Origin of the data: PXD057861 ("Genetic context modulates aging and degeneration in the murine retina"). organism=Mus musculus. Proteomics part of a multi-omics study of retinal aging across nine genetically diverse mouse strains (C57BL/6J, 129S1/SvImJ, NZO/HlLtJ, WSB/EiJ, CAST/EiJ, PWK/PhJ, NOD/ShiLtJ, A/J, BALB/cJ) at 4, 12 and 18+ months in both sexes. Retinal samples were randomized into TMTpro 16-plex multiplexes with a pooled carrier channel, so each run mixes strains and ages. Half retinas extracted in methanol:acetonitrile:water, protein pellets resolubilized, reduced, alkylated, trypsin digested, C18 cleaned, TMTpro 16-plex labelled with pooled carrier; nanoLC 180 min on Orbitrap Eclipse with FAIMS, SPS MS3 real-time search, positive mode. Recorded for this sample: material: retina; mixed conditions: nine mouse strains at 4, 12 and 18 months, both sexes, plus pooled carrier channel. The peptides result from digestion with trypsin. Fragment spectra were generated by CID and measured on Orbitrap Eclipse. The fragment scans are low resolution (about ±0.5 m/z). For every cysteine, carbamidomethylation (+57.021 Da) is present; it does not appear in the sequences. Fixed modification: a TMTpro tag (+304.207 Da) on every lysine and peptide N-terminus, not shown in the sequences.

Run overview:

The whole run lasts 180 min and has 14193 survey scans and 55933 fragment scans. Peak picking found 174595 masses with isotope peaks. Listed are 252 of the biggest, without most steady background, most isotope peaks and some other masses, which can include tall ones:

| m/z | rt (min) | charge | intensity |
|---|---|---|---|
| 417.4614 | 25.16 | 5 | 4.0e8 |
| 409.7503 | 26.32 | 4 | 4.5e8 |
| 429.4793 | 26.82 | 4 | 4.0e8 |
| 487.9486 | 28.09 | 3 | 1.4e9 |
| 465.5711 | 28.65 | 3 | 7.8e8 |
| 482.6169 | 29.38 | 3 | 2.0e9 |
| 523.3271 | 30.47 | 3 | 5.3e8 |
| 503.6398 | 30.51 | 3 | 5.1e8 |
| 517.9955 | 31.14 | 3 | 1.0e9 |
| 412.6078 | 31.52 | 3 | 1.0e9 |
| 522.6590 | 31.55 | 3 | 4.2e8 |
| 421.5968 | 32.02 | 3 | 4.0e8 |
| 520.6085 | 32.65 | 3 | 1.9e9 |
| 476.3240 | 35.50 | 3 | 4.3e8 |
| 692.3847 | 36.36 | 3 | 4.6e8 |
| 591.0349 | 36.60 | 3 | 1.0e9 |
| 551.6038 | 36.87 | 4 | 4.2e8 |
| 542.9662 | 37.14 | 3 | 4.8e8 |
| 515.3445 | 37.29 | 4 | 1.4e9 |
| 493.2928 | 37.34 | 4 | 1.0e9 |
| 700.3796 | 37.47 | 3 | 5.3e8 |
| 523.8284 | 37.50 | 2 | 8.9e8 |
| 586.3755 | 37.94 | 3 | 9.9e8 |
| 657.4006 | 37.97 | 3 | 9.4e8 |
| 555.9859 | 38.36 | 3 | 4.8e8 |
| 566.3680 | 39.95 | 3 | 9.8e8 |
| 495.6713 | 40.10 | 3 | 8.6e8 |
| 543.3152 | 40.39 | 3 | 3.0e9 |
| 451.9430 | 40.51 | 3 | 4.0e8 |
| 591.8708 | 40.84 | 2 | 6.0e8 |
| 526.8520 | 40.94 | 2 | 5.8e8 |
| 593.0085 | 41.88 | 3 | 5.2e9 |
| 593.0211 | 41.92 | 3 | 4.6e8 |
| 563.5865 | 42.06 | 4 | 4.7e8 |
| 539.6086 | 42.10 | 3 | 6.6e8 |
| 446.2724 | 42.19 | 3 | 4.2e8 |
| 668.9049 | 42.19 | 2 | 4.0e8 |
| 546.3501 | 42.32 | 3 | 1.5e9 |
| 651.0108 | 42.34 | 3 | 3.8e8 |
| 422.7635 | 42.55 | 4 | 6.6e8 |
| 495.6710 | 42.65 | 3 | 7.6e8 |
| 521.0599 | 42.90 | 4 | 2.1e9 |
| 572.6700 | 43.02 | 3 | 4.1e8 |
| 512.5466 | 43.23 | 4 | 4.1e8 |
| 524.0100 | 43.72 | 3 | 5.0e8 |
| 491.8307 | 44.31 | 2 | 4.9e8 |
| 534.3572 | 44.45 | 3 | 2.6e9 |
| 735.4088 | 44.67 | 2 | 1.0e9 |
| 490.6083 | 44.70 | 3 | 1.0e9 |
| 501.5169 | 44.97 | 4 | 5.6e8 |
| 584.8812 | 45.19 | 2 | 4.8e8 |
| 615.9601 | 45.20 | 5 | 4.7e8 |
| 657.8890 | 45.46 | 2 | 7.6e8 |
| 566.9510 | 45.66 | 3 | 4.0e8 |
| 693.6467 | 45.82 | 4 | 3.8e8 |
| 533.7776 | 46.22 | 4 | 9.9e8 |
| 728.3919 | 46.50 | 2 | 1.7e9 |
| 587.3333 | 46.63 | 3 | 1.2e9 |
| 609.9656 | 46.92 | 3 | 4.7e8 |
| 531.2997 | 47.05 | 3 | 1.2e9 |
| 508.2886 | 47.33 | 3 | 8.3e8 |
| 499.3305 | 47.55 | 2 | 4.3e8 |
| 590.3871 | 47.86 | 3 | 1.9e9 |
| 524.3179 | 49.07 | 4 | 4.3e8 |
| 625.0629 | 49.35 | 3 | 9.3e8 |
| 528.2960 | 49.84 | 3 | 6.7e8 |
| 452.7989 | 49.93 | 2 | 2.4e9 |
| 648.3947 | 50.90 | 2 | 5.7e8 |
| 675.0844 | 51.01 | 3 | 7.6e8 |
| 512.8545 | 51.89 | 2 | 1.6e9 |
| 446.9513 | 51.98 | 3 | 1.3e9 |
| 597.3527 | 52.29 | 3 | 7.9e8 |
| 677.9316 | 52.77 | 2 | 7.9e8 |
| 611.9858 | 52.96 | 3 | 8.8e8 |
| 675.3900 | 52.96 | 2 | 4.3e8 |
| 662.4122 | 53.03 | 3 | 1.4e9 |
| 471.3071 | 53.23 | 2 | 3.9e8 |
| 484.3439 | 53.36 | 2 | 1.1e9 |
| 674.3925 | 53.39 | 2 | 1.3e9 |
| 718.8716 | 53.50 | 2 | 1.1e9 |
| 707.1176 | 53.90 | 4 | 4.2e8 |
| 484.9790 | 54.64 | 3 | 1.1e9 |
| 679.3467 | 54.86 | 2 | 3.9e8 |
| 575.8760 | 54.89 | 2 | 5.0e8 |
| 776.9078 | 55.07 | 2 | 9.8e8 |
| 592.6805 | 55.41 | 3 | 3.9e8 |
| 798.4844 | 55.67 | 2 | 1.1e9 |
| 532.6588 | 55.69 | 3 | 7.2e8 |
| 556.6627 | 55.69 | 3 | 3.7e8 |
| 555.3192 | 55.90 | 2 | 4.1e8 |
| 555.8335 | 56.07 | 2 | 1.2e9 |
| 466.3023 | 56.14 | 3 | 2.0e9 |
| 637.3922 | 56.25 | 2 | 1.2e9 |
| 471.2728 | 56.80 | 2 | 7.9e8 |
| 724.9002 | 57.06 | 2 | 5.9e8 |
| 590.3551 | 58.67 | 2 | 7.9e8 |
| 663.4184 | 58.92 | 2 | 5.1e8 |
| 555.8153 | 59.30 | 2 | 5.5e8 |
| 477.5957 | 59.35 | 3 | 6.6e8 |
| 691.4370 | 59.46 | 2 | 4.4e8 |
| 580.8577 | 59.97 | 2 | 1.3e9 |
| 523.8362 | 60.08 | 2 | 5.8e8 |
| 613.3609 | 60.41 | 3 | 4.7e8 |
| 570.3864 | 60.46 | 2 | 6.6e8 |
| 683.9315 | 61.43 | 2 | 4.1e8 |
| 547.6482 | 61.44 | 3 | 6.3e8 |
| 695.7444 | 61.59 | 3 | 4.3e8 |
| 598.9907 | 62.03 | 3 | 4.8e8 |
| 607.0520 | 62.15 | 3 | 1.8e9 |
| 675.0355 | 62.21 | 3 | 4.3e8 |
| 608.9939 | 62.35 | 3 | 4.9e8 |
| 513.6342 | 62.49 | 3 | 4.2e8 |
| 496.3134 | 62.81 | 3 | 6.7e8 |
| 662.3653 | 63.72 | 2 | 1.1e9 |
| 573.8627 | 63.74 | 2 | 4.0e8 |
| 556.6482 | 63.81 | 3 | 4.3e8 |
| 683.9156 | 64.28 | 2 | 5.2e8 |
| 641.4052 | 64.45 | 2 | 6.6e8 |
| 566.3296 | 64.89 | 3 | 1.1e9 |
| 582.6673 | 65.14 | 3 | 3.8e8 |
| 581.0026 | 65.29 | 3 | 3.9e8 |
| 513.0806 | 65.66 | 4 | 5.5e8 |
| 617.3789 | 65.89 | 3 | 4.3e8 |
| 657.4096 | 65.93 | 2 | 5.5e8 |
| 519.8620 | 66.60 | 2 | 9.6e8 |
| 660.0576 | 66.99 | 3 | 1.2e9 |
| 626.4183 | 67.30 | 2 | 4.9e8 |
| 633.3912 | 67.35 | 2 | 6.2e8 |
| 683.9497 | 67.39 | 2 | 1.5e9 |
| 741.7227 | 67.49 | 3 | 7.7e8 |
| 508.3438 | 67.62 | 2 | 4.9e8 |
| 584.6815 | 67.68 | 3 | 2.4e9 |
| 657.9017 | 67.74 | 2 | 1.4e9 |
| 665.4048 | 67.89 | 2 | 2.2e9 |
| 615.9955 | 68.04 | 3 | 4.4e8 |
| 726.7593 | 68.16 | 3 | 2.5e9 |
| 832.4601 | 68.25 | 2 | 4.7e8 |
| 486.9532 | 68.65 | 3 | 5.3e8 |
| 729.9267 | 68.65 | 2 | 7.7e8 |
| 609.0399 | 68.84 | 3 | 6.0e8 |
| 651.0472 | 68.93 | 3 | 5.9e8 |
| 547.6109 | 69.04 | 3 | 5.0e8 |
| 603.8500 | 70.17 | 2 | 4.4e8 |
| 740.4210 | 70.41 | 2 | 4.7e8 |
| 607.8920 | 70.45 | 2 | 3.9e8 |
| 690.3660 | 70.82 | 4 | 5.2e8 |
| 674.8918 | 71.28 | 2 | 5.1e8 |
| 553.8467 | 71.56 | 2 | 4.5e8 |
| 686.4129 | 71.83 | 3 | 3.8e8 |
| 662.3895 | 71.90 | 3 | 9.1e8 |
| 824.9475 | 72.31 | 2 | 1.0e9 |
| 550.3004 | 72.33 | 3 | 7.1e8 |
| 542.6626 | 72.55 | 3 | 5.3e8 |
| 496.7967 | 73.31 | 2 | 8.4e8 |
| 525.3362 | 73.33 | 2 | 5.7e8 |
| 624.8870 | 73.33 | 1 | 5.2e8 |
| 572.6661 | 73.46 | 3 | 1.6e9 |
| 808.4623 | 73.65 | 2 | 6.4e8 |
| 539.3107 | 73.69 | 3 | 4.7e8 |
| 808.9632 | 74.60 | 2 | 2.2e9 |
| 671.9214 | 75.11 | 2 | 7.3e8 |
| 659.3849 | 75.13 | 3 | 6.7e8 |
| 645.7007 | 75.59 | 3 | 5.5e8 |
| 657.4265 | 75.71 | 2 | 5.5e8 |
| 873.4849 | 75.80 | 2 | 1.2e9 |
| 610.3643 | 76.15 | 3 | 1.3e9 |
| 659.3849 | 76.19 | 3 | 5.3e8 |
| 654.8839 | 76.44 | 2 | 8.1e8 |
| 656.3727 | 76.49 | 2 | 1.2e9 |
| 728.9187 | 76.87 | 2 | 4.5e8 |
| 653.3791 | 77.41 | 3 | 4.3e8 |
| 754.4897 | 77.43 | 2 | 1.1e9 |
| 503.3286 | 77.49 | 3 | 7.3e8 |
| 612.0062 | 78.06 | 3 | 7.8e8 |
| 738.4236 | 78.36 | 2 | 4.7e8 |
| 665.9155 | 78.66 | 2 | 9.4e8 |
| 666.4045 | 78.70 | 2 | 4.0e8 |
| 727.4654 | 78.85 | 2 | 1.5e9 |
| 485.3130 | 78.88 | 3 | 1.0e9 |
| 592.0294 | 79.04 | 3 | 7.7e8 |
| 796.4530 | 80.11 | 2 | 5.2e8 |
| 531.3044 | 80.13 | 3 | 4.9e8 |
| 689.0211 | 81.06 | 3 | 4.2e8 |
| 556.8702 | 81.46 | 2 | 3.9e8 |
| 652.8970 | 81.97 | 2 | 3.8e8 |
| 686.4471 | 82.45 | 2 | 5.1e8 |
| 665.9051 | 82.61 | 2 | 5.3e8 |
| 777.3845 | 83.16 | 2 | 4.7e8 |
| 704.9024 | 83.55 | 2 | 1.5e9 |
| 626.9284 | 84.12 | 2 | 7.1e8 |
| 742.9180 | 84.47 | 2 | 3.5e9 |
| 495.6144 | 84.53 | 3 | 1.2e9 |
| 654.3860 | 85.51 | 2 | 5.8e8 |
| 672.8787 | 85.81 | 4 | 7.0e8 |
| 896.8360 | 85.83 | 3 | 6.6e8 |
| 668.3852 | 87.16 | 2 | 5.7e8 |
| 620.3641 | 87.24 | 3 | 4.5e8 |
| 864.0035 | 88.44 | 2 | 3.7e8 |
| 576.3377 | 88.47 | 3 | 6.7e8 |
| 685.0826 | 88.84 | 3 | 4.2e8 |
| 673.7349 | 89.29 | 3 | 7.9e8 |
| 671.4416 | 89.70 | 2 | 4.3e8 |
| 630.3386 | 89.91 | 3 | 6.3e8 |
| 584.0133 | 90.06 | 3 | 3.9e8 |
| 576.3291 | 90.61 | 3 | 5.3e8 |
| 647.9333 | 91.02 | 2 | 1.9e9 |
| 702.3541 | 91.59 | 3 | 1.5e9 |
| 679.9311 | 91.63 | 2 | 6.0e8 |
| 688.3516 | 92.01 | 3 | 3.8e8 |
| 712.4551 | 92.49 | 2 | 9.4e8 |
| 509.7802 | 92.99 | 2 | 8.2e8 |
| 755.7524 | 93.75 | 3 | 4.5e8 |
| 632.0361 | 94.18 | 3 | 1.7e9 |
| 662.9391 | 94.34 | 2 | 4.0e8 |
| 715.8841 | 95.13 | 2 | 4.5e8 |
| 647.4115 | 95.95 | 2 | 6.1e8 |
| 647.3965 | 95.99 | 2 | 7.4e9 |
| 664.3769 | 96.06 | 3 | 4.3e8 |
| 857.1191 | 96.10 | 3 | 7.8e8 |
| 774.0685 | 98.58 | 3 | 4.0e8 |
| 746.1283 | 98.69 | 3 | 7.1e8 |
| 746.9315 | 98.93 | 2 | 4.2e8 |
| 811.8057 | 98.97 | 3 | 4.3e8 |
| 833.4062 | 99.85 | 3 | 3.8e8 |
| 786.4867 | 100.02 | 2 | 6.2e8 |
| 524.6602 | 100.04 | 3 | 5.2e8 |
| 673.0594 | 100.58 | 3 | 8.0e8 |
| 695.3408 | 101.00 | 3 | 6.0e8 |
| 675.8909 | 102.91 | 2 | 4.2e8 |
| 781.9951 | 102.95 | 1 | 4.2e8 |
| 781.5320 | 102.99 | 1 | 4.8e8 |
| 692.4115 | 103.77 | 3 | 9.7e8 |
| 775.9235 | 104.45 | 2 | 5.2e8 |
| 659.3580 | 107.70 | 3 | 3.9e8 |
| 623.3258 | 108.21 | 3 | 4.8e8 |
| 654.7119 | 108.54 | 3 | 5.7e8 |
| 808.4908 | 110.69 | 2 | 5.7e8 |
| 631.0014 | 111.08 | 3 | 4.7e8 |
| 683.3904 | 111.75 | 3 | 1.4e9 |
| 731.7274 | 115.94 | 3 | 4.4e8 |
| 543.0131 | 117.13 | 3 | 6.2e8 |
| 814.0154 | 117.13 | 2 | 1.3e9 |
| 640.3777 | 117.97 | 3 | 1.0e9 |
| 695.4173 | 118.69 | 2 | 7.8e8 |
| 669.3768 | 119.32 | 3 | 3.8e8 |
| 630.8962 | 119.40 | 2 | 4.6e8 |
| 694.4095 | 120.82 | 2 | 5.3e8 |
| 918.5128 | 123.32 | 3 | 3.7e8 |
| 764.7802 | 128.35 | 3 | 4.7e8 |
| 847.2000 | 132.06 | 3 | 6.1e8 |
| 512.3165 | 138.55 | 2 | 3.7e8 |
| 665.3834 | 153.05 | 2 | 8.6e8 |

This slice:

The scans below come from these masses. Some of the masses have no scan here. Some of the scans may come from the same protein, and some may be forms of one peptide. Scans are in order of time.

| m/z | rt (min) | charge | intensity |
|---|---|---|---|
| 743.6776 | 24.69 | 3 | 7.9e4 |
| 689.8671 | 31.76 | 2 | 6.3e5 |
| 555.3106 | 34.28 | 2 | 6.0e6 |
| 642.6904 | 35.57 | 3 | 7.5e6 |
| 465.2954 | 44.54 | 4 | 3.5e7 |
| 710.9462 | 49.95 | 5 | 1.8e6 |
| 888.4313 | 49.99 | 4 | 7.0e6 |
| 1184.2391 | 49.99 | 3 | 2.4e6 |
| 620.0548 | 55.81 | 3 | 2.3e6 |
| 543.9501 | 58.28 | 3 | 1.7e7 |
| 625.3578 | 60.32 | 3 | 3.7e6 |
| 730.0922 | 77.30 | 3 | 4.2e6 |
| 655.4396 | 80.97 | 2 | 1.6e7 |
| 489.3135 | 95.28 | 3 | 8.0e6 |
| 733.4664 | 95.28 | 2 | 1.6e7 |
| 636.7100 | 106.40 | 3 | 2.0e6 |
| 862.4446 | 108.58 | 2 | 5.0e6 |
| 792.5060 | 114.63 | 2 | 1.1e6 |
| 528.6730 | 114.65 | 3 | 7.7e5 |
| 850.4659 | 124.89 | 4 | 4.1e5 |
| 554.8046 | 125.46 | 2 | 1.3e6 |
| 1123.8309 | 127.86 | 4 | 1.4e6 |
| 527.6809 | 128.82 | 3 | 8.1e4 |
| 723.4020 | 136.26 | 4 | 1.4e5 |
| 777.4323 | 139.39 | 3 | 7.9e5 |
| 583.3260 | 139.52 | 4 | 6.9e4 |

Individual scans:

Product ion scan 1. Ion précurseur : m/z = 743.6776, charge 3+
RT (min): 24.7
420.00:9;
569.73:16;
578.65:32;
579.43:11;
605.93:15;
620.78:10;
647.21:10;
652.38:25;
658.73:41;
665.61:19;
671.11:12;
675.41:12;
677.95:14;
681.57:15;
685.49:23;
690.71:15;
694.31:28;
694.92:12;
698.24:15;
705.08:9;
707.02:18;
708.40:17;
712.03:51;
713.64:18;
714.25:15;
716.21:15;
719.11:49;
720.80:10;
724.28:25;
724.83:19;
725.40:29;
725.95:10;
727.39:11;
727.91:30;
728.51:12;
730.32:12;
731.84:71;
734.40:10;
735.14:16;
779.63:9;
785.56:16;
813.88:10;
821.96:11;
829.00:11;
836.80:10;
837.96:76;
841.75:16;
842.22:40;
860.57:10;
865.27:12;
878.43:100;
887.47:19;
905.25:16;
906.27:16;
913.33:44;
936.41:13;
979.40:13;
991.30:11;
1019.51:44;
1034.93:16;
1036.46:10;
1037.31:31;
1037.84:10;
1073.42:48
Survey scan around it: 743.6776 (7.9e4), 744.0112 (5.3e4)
Sequence: N(deam)GGGGGGSGLHCAGNGGGGGGGPR (0.95)
Source protein: Sorting nexin-27 (Snx27, Q3UHD6)
What each peak is:
  578.65 b11^2+
  605.93 y14^2+
  658.73 b12^2+
  671.11 y9
  690.71 y16^2+
  694.31 b13^2+
  734.40 y17^2+ or a7
  836.80 b17^2+
  842.22 y11
  865.27 b18^2+
  905.25 y23^2+
  906.27 b9
  913.33 y12
  979.40 b22^2+
  1019.51 b10
  1073.42 y13

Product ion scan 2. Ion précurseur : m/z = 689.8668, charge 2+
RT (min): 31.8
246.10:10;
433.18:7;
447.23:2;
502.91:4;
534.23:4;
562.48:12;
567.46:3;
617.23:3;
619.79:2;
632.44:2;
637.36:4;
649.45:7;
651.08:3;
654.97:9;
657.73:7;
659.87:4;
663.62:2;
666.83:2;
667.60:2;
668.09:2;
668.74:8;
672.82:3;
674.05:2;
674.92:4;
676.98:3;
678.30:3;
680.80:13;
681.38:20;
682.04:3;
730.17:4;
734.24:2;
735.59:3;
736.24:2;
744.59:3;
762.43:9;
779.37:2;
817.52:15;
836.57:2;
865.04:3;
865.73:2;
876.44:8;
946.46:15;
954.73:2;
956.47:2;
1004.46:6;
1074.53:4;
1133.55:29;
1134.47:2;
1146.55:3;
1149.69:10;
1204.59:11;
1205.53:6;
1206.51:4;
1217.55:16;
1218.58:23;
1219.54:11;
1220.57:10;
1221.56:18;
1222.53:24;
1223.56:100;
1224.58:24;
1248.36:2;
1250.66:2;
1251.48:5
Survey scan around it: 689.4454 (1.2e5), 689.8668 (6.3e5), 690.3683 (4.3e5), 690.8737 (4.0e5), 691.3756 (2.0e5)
Sequence: QESLNQEAR (0.99)
Source protein: Sodium/potassium/calcium exchanger 1 (Slc24a1, Q91WD8)
What each peak is:
  246.10 y2
  433.18 b1
  534.23 a2
  562.48 b2
  617.23 y5
  632.44 b3-NH3
  649.45 b3
  680.80 precursor-H2O^2+
  762.43 b4
  817.52 y7
  876.44 b5
  946.46 y8
  1004.46 b6
  1133.55 b7
  1134.47 b7 isotope
  1204.59 b8
  1205.53 b8 isotope

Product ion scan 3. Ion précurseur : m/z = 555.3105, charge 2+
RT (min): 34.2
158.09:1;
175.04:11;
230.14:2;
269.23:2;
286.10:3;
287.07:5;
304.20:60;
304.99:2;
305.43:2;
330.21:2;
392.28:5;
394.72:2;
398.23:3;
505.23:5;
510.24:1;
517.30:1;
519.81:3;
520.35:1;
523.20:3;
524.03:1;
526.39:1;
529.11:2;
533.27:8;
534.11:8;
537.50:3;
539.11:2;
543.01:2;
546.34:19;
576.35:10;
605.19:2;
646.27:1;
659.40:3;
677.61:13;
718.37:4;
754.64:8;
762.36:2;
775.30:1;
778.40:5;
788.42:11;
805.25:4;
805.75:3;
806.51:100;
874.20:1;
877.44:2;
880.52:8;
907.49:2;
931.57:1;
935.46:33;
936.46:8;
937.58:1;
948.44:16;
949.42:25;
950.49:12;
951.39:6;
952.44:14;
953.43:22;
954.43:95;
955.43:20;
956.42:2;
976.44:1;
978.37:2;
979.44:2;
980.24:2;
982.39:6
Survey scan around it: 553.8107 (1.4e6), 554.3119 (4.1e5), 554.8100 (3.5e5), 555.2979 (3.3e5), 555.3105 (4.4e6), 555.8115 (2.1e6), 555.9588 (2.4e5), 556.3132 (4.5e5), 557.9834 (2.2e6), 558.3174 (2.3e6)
Sequence: SLATEER (0.99)
Source protein: Regulator of G-protein signaling 9-binding protein (Rgs9bp, Q148R9) (or a close relative)
What each peak is:
  175.04 y1
  286.10 y2-H2O
  287.07 y2-NH3
  304.20 y2
  392.28 b1
  505.23 b2
  534.11 y4
  546.34 precursor-H2O^2+
  576.35 b3
  605.19 y5
  659.40 b4-H2O
  677.61 b4
  718.37 y6
  778.40 a5
  788.42 b5-H2O
  806.51 b5
  935.46 b6
  936.46 b6 isotope

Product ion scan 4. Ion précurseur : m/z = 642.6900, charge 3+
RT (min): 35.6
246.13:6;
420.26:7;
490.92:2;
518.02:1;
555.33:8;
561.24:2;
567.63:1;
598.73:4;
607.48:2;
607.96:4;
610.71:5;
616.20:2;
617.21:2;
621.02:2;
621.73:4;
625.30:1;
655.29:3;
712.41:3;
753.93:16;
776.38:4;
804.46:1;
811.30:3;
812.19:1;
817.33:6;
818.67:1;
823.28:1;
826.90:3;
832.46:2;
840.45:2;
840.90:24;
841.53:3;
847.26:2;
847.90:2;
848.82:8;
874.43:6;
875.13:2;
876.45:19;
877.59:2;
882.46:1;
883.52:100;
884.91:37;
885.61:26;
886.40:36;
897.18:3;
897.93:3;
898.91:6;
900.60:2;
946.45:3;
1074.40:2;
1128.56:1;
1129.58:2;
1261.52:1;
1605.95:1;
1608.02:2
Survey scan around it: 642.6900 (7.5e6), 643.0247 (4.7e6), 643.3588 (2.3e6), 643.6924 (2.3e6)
Relative to scan 2, this peptide measures about 547.33 Da heavier. The peaks in common include scan 2's y2, y7 and y8.
Sequence: DKQESLNQEAR (0.99)
Source protein: Sodium/potassium/calcium exchanger 1 (Slc24a1, Q91WD8)
What each peak is:
  246.13 y2
  420.26 b1
  555.33 b4^2+
  598.73 b5^2+
  655.29 b6^2+
  753.93 y10^2+
  776.38 b8^2+
  817.33 y7
  840.90 b9^2+
  876.45 b10^2+
  946.45 y8

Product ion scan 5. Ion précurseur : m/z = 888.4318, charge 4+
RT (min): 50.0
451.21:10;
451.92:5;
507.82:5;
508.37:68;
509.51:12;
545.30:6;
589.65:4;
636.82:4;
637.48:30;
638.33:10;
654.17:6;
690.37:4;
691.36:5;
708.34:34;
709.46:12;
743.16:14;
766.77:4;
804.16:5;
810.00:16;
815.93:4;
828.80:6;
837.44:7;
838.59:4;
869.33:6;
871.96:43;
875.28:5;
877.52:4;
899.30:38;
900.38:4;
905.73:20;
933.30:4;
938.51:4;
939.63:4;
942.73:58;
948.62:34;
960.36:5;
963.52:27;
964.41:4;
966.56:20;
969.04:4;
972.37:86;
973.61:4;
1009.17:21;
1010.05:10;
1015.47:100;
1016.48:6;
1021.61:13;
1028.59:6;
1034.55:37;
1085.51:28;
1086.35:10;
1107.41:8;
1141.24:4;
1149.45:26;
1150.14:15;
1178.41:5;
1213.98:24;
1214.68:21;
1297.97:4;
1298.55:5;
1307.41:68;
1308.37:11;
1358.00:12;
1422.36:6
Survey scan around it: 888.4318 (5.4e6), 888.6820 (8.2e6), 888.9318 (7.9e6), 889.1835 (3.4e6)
Sequence: EQEGETEAEGKEDEQEGETEAEGK (0.99)
Source protein: Sodium/potassium/calcium exchanger 1 (Slc24a1, Q91WD8)
What each peak is:
  451.21 y1
  508.37 y2
  509.51 y2 isotope
  545.30 b2-NH3
  637.48 y3
  638.33 y3 isotope
  690.37 y4-H2O
  708.34 y4
  709.46 y4 isotope
  837.44 y5
  838.59 y5 isotope
  877.52 b5
  899.30 b11^2+
  938.51 y6
  960.36 b6-H2O
  963.52 b12^2+
  1107.41 b7
  1149.45 b15^2+
  1307.41 b18^2+ or b9
  1358.00 b19^2+

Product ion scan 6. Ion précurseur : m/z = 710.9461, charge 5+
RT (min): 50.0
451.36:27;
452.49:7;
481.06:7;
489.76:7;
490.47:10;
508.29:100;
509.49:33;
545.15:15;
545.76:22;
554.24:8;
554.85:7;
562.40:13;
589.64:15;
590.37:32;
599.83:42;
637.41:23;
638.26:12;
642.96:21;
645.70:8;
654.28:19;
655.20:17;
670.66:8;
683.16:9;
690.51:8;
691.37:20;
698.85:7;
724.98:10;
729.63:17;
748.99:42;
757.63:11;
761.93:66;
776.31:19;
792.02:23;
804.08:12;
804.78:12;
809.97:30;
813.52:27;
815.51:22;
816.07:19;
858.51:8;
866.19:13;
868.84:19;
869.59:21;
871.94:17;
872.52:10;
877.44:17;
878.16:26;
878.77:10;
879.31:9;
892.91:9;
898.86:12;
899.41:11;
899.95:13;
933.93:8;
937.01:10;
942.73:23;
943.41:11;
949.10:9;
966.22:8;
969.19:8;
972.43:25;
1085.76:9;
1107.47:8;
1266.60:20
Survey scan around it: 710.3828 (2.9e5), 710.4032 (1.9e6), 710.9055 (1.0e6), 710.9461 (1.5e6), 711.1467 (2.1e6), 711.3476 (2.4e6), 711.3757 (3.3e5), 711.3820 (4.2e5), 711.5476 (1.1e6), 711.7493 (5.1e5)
The same neutral mass as scan 5, in a different charge state and at about the same time. Recurring here: scan 5's b5, y1, y2 and y3.
Sequence: EQEGETEAEGKEDEQEGETEAEGK (0.99)
Source protein: Sodium/potassium/calcium exchanger 1 (Slc24a1, Q91WD8)
What each peak is:
  451.36 y1
  452.49 y1 isotope
  489.76 b6^2+
  508.29 y2
  562.40 b2
  637.41 y3
  638.26 y3 isotope
  690.51 y4-H2O
  748.99 y15^3+
  813.52 y12^2+
  877.44 b5
  878.16 y13^2+
  1085.76 b14^2+

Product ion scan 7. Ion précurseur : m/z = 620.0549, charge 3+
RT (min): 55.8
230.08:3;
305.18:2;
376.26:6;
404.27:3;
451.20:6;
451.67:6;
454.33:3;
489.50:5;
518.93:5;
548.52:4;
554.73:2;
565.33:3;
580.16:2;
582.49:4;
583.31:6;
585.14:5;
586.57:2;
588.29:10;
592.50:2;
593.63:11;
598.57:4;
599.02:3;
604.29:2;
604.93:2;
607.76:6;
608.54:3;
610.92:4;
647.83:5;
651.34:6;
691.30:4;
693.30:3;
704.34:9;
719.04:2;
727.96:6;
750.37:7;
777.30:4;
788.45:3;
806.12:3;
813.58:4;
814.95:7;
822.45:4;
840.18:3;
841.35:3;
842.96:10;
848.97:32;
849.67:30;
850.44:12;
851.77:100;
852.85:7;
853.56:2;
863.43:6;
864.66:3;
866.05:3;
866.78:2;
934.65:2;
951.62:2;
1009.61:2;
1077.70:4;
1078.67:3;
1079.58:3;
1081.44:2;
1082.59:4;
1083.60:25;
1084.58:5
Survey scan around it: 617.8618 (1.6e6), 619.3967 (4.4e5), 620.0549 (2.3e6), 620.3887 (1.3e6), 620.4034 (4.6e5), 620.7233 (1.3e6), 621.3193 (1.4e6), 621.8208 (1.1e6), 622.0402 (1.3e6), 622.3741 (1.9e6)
Sequence: VKAEEELK (0.90)
Source protein: Regulator of nonsense transcripts 2 (Upf2, A2AT37)
What each peak is:
  376.26 a1
  404.27 b1
  451.20 y1
  518.93 b4^2+
  583.31 b5^2+
  647.83 b6^2+
  704.34 b7^2+
  727.96 y7^2+
  822.45 y4
  951.62 y5

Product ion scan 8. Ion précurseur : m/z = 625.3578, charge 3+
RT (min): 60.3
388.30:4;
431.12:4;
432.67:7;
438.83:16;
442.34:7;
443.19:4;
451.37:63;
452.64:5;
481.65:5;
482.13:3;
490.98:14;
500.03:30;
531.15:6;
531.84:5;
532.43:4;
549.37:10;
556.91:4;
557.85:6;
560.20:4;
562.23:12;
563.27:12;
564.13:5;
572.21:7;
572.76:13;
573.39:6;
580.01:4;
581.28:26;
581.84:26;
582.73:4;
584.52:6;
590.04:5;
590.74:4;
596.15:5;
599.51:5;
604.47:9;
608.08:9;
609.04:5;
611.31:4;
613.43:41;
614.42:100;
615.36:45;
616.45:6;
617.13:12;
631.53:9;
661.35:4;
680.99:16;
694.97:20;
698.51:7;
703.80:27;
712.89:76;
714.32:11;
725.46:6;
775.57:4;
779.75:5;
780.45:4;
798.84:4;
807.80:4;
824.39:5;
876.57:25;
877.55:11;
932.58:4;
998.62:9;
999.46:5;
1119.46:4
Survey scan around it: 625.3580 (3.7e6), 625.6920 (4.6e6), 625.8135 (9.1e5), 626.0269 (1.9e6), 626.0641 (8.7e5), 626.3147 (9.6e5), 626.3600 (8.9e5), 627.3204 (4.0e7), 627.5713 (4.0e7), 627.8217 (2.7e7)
Sequence: unidentified

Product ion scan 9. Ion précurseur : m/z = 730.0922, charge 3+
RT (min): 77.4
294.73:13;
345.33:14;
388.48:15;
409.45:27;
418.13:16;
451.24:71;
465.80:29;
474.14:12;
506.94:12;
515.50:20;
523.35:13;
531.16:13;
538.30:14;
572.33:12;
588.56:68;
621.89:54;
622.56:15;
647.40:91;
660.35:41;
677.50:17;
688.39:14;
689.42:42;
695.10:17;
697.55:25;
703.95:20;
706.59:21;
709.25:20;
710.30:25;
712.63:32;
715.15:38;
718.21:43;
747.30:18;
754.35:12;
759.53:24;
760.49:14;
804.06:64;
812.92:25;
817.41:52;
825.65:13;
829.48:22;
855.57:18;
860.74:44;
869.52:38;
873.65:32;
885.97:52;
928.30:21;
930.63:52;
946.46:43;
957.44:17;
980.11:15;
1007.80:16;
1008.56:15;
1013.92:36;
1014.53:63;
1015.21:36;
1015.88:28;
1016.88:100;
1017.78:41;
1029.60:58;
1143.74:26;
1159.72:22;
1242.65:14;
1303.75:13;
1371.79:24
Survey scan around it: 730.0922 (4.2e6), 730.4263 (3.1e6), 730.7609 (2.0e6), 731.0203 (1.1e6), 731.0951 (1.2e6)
Sequence: ILEVNGVNVEGATHK (0.99)
Source protein: Sorting nexin-27 (Snx27, Q3UHD6)
What each peak is:
  294.73 y2^2+
  345.33 y3^2+
  409.45 y5^2+
  418.13 b1
  451.24 y1
  515.50 b7^2+
  523.35 y7^2+
  531.16 b2
  572.33 b8^2+
  588.56 y2
  621.89 b9^2+
  660.35 b3
  677.50 b10-H2O^2+
  689.42 y3
  715.15 b11^2+
  759.53 b4
  817.41 y5
  829.48 y13^2+
  855.57 b5-H2O
  869.52 b14^2+
  873.65 b5
  885.97 y14^2+
  930.63 b6
  946.46 y6
  1029.60 b7
  1143.74 b8
  1159.72 y8
  1242.65 b9
  1371.79 b10

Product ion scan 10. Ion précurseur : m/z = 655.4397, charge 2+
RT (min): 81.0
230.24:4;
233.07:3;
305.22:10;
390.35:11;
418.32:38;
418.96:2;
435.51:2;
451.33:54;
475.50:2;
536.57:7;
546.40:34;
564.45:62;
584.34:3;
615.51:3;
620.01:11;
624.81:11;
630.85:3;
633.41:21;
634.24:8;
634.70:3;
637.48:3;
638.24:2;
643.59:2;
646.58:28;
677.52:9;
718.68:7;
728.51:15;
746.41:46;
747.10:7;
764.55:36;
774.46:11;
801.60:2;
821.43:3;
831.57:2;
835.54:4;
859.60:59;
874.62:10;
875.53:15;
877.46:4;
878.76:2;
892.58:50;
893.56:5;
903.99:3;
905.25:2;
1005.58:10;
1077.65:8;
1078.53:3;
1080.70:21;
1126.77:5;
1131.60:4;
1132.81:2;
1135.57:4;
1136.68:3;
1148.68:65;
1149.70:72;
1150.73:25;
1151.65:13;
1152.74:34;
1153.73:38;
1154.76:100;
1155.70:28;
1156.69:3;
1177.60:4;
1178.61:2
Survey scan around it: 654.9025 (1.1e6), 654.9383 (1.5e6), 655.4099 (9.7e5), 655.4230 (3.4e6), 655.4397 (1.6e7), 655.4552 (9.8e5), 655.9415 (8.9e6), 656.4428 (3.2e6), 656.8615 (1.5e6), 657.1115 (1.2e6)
Sequence: IAGSIIK (0.95)
Source protein: Fibrous sheath-interacting protein 2 (Fsip2, A2ARZ3)
What each peak is:
  390.35 a1
  418.32 b1
  451.33 y1
  546.40 b3
  564.45 y2
  615.51 b4-H2O
  633.41 b4
  634.24 b4 isotope
  646.58 precursor-H2O^2+
  677.52 y3
  728.51 b5-H2O
  746.41 b5
  764.55 y4
  831.57 a6
  859.60 b6
  874.62 y6-H2O
  875.53 y6-NH3
  892.58 y6
  893.56 y6 isotope

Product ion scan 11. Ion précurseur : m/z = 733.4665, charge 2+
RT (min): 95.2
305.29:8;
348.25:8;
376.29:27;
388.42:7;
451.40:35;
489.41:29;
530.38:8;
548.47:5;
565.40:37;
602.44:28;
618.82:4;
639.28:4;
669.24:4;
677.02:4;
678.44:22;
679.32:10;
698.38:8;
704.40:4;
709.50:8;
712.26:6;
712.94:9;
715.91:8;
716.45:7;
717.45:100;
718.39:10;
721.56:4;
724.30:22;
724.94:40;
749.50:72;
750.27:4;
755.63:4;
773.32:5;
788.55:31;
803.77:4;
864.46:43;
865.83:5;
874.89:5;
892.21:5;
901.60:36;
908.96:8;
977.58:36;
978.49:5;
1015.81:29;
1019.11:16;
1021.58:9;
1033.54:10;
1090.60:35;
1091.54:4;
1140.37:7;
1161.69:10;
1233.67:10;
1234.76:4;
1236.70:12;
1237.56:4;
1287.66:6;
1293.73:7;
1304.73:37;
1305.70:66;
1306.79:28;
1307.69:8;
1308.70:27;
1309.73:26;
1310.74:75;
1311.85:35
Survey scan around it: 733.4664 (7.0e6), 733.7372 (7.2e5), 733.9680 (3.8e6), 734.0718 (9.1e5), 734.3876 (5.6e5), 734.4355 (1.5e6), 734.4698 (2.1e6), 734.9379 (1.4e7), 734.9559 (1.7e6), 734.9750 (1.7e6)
Sequence: ALLDALNK (0.99)
Source protein: Regulator of G-protein signaling 9-binding protein (Rgs9bp, Q148R9)
What each peak is:
  348.25 a1
  376.29 b1
  451.40 y1
  489.41 b2
  548.47 y2-NH3
  565.40 y2
  602.44 b3
  678.44 y3
  679.32 y3 isotope
  717.45 b4
  718.39 b4 isotope
  724.94 precursor-H2O^2+
  749.50 y4
  788.55 b5
  864.46 y5
  901.60 b6
  977.58 y6
  978.49 y6 isotope
  1090.60 y7
  1091.54 y7 isotope

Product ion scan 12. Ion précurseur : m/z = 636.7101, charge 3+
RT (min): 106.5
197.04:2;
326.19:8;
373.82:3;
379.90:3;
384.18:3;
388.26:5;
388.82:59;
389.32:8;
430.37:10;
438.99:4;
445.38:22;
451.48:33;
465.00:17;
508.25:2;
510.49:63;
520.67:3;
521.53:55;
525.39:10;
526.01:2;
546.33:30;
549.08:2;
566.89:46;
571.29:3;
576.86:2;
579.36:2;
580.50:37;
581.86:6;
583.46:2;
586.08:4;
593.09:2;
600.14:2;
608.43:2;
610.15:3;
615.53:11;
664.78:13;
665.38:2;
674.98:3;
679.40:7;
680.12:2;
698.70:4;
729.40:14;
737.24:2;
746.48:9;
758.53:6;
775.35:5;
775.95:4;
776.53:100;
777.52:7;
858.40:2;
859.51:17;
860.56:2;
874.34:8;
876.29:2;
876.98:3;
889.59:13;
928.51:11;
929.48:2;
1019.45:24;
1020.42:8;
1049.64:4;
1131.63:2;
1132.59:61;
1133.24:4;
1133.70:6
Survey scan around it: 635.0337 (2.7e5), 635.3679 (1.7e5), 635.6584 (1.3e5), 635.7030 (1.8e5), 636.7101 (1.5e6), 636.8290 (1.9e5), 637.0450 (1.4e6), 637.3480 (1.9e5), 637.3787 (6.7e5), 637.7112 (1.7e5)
Sequence: INDVICLPVEK (0.99)
Source protein: BBSome complex member BBS7 (Bbs7, Q8K2G4)
What each peak is:
  388.82 y4^2+
  430.37 b5^2+
  445.38 y5^2+
  451.48 y1
  510.49 b6^2+
  525.39 y6^2+
  566.89 b7^2+
  580.50 y2
  581.86 y7^2+
  615.53 b8^2+
  664.78 b9^2+
  679.40 y3
  729.40 b10^2+ or b4-NH3
  746.48 b4
  758.53 y4-H2O
  776.53 y4
  777.52 y4 isotope
  859.51 b5
  860.56 b5 isotope
  889.59 y5
  1019.45 b6
  1020.42 b6 isotope
  1049.64 y6
  1132.59 b7

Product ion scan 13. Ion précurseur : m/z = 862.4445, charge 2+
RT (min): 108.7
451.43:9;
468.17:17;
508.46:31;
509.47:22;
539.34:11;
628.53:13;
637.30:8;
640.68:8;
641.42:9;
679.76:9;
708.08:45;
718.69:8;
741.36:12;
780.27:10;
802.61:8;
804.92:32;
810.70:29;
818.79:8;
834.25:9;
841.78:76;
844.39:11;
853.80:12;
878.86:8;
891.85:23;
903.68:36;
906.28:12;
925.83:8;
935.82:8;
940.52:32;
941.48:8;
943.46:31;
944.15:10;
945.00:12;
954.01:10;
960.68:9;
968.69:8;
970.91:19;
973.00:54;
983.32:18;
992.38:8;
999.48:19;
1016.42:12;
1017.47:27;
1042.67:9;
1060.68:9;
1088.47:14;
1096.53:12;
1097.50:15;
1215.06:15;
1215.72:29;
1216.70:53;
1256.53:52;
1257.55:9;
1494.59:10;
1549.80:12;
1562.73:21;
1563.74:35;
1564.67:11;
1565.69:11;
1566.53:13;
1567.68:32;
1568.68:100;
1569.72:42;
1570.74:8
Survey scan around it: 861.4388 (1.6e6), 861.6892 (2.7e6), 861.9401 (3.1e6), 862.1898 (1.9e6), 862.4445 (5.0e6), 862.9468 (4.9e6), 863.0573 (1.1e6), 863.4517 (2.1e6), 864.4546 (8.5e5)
Sequence: YCIQAFESFVR (0.99)
Source protein: Cullin-associated NEDD8-dissociated protein 1 (Cand1, Q6ZQ38)
What each peak is:
  468.17 b1
  508.46 y4
  637.30 y5
  741.36 b3
  940.52 b5
  941.48 b5 isotope
  983.32 y8
  1096.53 y9
  1216.70 b7
  1256.53 y10
  1257.55 y10 isotope
  1549.80 b10

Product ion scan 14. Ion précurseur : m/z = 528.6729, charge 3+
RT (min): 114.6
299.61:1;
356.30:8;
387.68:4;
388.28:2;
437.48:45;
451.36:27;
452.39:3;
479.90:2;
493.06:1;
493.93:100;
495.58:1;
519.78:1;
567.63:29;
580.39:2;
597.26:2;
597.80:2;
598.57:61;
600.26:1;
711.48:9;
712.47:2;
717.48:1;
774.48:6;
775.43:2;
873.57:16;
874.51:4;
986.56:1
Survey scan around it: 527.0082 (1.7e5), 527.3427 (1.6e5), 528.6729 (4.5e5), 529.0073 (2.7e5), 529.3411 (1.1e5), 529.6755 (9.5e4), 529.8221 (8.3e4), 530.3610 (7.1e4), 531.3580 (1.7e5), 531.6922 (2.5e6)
Sequence: VEALGVIFK (0.99)
Source protein: Cone cGMP-specific 3',5'-cyclic phosphodiesterase subunit alpha' (Pde6c, Q91ZQ1)
What each peak is:
  356.30 y3^2+
  387.68 b5^2+
  437.48 b6^2+
  451.36 y1
  452.39 y1 isotope
  493.93 b7^2+
  567.63 b8^2+
  598.57 y2
  711.48 y3
  712.47 y3 isotope
  717.48 b4
  774.48 b5
  775.43 b5 isotope
  873.57 b6
  874.51 b6 isotope

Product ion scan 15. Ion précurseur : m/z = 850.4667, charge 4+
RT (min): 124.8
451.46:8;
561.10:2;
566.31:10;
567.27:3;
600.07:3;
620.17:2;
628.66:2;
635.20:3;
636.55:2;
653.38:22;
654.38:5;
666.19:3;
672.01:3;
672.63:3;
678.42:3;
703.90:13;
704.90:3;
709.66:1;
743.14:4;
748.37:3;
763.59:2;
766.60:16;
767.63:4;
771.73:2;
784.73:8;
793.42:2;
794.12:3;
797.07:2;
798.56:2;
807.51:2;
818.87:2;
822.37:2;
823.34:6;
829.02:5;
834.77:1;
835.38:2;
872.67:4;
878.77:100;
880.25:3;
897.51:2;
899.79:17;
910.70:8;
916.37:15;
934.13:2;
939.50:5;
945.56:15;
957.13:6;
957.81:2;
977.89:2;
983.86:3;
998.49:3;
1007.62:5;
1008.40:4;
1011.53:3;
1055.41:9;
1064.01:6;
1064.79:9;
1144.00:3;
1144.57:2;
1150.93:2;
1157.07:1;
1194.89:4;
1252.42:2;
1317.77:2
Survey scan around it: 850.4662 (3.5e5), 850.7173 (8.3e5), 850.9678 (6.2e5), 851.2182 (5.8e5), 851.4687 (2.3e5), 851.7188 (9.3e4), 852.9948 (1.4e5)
Sequence: VKEYQVETIVDTLCTNMLSDK (0.99)
Source protein: Cullin-associated NEDD8-dissociated protein 1 (Cand1, Q6ZQ38)
What each peak is:
  451.46 y1
  566.31 y2
  567.27 y2 isotope
  653.38 y3
  654.38 y3 isotope
  766.60 y4
  767.63 y4 isotope
  784.73 b8-H2O^2+
  878.77 b17^3+
  897.51 y5
  899.79 b10^2+
  957.13 b11^2+
  1007.62 b12^2+
  1011.53 y6
  1055.41 b13-H2O^2+
  1194.89 b15^2+

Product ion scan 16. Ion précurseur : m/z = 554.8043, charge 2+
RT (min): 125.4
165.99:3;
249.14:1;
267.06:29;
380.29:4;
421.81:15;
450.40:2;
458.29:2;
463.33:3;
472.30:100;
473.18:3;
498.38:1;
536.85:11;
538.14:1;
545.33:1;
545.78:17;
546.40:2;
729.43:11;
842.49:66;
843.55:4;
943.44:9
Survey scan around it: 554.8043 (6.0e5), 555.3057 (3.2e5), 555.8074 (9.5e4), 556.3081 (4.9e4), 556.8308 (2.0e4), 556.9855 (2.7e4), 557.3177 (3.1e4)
Sequence: GYGFITF (0.95)
Source protein: RNA-binding protein 39 (Rbm39, Q8VH51) (or a close relative)
What each peak is:
  165.99 y1
  249.14 y2-H2O
  267.06 y2
  380.29 y3
  545.78 precursor-H2O^2+
  729.43 b4
  842.49 b5
  843.55 b5 isotope
  943.44 b6

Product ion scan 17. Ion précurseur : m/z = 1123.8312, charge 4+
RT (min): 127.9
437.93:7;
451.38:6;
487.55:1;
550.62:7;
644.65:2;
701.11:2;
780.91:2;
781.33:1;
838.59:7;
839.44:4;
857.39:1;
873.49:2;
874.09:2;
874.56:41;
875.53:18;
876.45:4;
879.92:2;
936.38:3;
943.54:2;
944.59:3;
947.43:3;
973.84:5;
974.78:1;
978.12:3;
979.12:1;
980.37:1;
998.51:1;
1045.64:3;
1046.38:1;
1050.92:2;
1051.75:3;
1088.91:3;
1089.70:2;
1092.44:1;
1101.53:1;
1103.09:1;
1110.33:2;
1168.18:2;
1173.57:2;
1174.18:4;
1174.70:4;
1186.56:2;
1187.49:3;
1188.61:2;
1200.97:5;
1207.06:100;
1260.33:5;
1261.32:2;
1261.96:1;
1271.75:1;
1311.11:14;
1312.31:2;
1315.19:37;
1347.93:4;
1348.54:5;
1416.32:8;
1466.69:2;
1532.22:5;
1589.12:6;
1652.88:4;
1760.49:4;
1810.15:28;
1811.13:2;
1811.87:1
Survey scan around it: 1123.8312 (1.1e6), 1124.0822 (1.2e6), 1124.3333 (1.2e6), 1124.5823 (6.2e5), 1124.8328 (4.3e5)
Sequence: QTRPVQ(deam)SWLCDPDAMEQGDTPLTMLQSQVPNIVK (0.50); alternatively Q(deam)TRPVQSWLCDPDAMEQGDTPLTMLQSQVPNIVK (0.35); alternatively QTRPVQSWLCDPDAMEQ(deam)GDTPLTMLQSQVPNIVK (0.05)
Too few site-determining ions to place the modification firmly.
Source protein: Cullin-associated NEDD8-dissociated protein 1 (Cand1, Q6ZQ38)
What each peak is for the first candidate:
  437.93 y5^2+
  451.38 y1
  550.62 y2
  874.56 y5
  875.53 y5 isotope
  973.84 y6
  974.78 y6 isotope
  1174.70 b17^2+
  1311.11 b20^2+
  1416.32 b22^2+
  1532.22 b24^2+
  1589.12 b25^2+
  1652.88 b26^2+
  1760.49 b28^2+
  1810.15 b29^2+

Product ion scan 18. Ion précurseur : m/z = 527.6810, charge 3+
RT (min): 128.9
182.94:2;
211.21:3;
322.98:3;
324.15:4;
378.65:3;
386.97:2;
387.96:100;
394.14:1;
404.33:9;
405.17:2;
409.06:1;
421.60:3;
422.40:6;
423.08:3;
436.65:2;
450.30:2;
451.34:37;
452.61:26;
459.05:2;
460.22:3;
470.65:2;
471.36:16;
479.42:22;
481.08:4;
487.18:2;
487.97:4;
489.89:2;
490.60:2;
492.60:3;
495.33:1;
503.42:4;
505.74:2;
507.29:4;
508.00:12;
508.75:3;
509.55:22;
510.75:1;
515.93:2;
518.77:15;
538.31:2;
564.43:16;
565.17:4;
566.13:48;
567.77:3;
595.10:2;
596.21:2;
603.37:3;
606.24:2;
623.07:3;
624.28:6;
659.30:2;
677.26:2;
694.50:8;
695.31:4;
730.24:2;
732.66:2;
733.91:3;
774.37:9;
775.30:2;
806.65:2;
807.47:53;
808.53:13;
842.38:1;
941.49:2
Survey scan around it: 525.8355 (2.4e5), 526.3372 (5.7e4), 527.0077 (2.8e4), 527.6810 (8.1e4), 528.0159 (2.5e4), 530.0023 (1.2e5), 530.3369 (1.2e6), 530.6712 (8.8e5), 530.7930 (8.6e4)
Sequence: FELLPILK (0.99)
Source protein: Zinc finger protein 654 (Znf654, Q9DAU9)
What each peak is:
  387.96 y4^2+
  404.33 b4^2+
  451.34 y1
  509.55 b6^2+
  564.43 y2
  566.13 b7^2+
  694.50 b3
  695.31 b3 isotope
  774.37 y4
  775.30 y4 isotope
  807.47 b4
  808.53 b4 isotope

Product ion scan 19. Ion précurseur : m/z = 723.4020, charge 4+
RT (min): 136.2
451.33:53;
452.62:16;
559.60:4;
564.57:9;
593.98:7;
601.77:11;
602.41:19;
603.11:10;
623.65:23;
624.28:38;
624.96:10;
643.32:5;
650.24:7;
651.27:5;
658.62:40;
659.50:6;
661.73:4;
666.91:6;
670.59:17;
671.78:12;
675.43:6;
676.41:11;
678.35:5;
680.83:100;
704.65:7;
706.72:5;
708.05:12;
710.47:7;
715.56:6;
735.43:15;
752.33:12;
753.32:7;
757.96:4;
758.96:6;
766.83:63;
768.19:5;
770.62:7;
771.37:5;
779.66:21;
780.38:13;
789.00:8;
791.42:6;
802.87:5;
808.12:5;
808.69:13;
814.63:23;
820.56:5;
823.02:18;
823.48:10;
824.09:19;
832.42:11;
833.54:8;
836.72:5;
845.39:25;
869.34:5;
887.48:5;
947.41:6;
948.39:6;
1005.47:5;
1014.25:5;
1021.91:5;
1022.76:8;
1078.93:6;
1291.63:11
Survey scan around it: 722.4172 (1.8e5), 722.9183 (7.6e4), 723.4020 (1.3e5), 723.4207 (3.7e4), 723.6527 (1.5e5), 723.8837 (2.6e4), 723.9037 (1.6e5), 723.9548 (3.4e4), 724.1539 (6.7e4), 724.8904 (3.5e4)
Sequence: DLWLDGNQLSELPQEIGNLK (0.99)
Source protein: Leucine-rich repeat-containing protein 1 (Lrrc1, Q80VQ1)
What each peak is:
  451.33 y1
  564.57 y2
  601.77 y8^2+
  658.62 y9^2+
  678.35 y3
  735.43 y4
  766.83 y11^2+
  779.66 b11-H2O^2+
  823.02 y12^2+
  832.42 b4
  845.39 b12^2+
  947.41 b5

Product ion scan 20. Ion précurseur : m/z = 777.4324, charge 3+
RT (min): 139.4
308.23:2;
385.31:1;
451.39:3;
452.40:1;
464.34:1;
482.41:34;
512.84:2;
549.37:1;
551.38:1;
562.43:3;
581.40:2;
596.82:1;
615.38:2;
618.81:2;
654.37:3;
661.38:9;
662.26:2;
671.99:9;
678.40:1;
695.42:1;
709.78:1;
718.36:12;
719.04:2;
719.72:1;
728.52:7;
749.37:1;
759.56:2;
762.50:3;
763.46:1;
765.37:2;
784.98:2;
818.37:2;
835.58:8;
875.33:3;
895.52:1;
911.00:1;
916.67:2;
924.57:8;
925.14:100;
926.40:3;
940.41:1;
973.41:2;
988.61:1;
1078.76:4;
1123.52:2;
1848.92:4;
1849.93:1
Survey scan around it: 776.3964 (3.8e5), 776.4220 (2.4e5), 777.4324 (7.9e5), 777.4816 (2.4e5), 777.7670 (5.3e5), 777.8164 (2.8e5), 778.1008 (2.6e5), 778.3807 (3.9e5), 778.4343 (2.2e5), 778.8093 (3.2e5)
Sequence: ANDYANAVLQALSNVPPLR (0.90)
Source protein: Ubiquitin carboxyl-terminal hydrolase 39 (Usp39, Q3TIX9)
What each peak is:
  482.41 y4
  512.84 b7^2+
  562.43 b8^2+
  581.40 y5
  654.37 y12^2+
  718.36 b11^2+
  818.37 b13^2+
  875.33 b14^2+
  925.14 b15^2+
  1078.76 b18^2+
  1123.52 b8
  1848.92 b15
  1849.93 b15 isotope

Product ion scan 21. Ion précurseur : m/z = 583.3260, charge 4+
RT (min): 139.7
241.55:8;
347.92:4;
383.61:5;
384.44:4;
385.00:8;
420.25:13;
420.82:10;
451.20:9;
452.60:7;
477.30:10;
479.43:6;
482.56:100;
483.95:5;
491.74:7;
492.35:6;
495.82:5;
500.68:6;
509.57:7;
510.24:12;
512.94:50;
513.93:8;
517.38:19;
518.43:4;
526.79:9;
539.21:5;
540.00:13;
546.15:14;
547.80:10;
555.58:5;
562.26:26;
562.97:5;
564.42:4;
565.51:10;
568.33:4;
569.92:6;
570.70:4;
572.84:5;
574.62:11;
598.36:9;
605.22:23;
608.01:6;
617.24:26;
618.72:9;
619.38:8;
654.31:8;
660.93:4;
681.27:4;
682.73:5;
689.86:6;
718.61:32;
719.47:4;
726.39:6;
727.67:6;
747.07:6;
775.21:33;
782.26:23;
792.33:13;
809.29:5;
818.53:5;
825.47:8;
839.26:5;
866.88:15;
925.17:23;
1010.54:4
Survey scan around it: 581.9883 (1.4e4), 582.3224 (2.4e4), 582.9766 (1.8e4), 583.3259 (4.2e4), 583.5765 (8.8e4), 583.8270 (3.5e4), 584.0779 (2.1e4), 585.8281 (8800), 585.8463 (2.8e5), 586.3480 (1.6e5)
The same neutral mass as scan 20, at another charge and at about the same time. Shared peaks include scan 20's b7^2+, b8^2+, b11^2+, b13^2+, b15^2+, y4 and y12^2+.
Sequence: ANDYANAVLQALSNVPPLR (0.99)
Source protein: Ubiquitin carboxyl-terminal hydrolase 39 (Usp39, Q3TIX9)
What each peak is:
  420.25 b5^2+
  477.30 b6^2+
  482.56 y4
  483.95 y9^2+
  512.94 b7^2+
  547.80 y10^2+
  562.26 b8^2+
  605.22 b3
  618.72 b9^2+
  654.31 y12^2+
  718.61 b11^2+
  775.21 b12^2+
  782.26 y7 or y15^2+
  818.53 b13^2+
  839.26 b5
  925.17 b15^2+

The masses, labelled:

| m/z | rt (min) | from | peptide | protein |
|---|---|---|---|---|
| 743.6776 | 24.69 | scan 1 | N(deam)GGGGGGSGLHCAGNGGGGGGGPR | Snx27 |
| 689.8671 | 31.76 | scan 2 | QESLNQEAR | Slc24a1 |
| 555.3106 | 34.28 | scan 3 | SLATEER | Rgs9bp (or a close relative) |
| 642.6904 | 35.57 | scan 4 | DKQESLNQEAR | Slc24a1 |
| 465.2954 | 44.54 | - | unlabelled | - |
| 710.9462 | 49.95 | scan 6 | EQEGETEAEGKEDEQEGETEAEGK | Slc24a1 |
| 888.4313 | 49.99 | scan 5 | EQEGETEAEGKEDEQEGETEAEGK | Slc24a1 |
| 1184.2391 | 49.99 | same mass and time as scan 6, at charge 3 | EQEGETEAEGKEDEQEGETEAEGK | Slc24a1 |
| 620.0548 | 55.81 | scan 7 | VKAEEELK | Upf2 |
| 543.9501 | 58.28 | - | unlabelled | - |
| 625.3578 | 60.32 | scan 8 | unlabelled | - |
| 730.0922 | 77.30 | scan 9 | ILEVNGVNVEGATHK | Snx27 |
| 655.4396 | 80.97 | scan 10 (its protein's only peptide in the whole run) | IAGSIIK | Fsip2 (rests on one peptide) |
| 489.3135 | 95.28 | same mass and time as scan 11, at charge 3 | ALLDALNK | Rgs9bp |
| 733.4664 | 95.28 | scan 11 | ALLDALNK | Rgs9bp |
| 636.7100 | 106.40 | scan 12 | INDVICLPVEK | Bbs7 |
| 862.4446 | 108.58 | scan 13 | YCIQAFESFVR | Cand1 |
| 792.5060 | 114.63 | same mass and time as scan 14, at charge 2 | VEALGVIFK | Pde6c |
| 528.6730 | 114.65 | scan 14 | VEALGVIFK | Pde6c |
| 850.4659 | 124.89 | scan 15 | VKEYQVETIVDTLCTNMLSDK | Cand1 |
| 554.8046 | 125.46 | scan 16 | GYGFITF | Rbm39 (or a close relative) |
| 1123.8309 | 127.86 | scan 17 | QTRPVQ(deam)SWLCDPDAMEQGDTPLTMLQSQVPNIVK (site uncertain) | Cand1 |
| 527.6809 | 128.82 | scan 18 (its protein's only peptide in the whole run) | FELLPILK | Znf654 (rests on one peptide) |
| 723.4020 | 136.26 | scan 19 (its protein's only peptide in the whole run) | DLWLDGNQLSELPQEIGNLK | Lrrc1 (rests on one peptide) |
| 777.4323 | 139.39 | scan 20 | ANDYANAVLQALSNVPPLR | Usp39 |
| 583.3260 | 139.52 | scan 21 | ANDYANAVLQALSNVPPLR | Usp39 |

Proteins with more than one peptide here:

- Scans 1 and 9: 2 peptides of Sorting nexin-27 (Snx27, Q3UHD6). These scans cover residues 17-40 and 99-113 of its 539 residues.
- Scans 2, 4, 5 and 6: 3 peptides of Sodium/potassium/calcium exchanger 1 (Slc24a1, Q91WD8). These scans cover residues 657-667 and 763-786 of its 1130 residues.
- Scans 3 and 11: 2 peptides of Regulator of G-protein signaling 9-binding protein (Rgs9bp, Q148R9). These scans cover residues 8-15 and 66-72 of its 237 residues. 1 of the peptides could also come from a close relative.
- Scans 13, 15 and 17: 3 peptides of Cullin-associated NEDD8-dissociated protein 1 (Cand1, Q6ZQ38). These scans cover residues 79-99, 274-284 and 404-437 of its 1230 residues.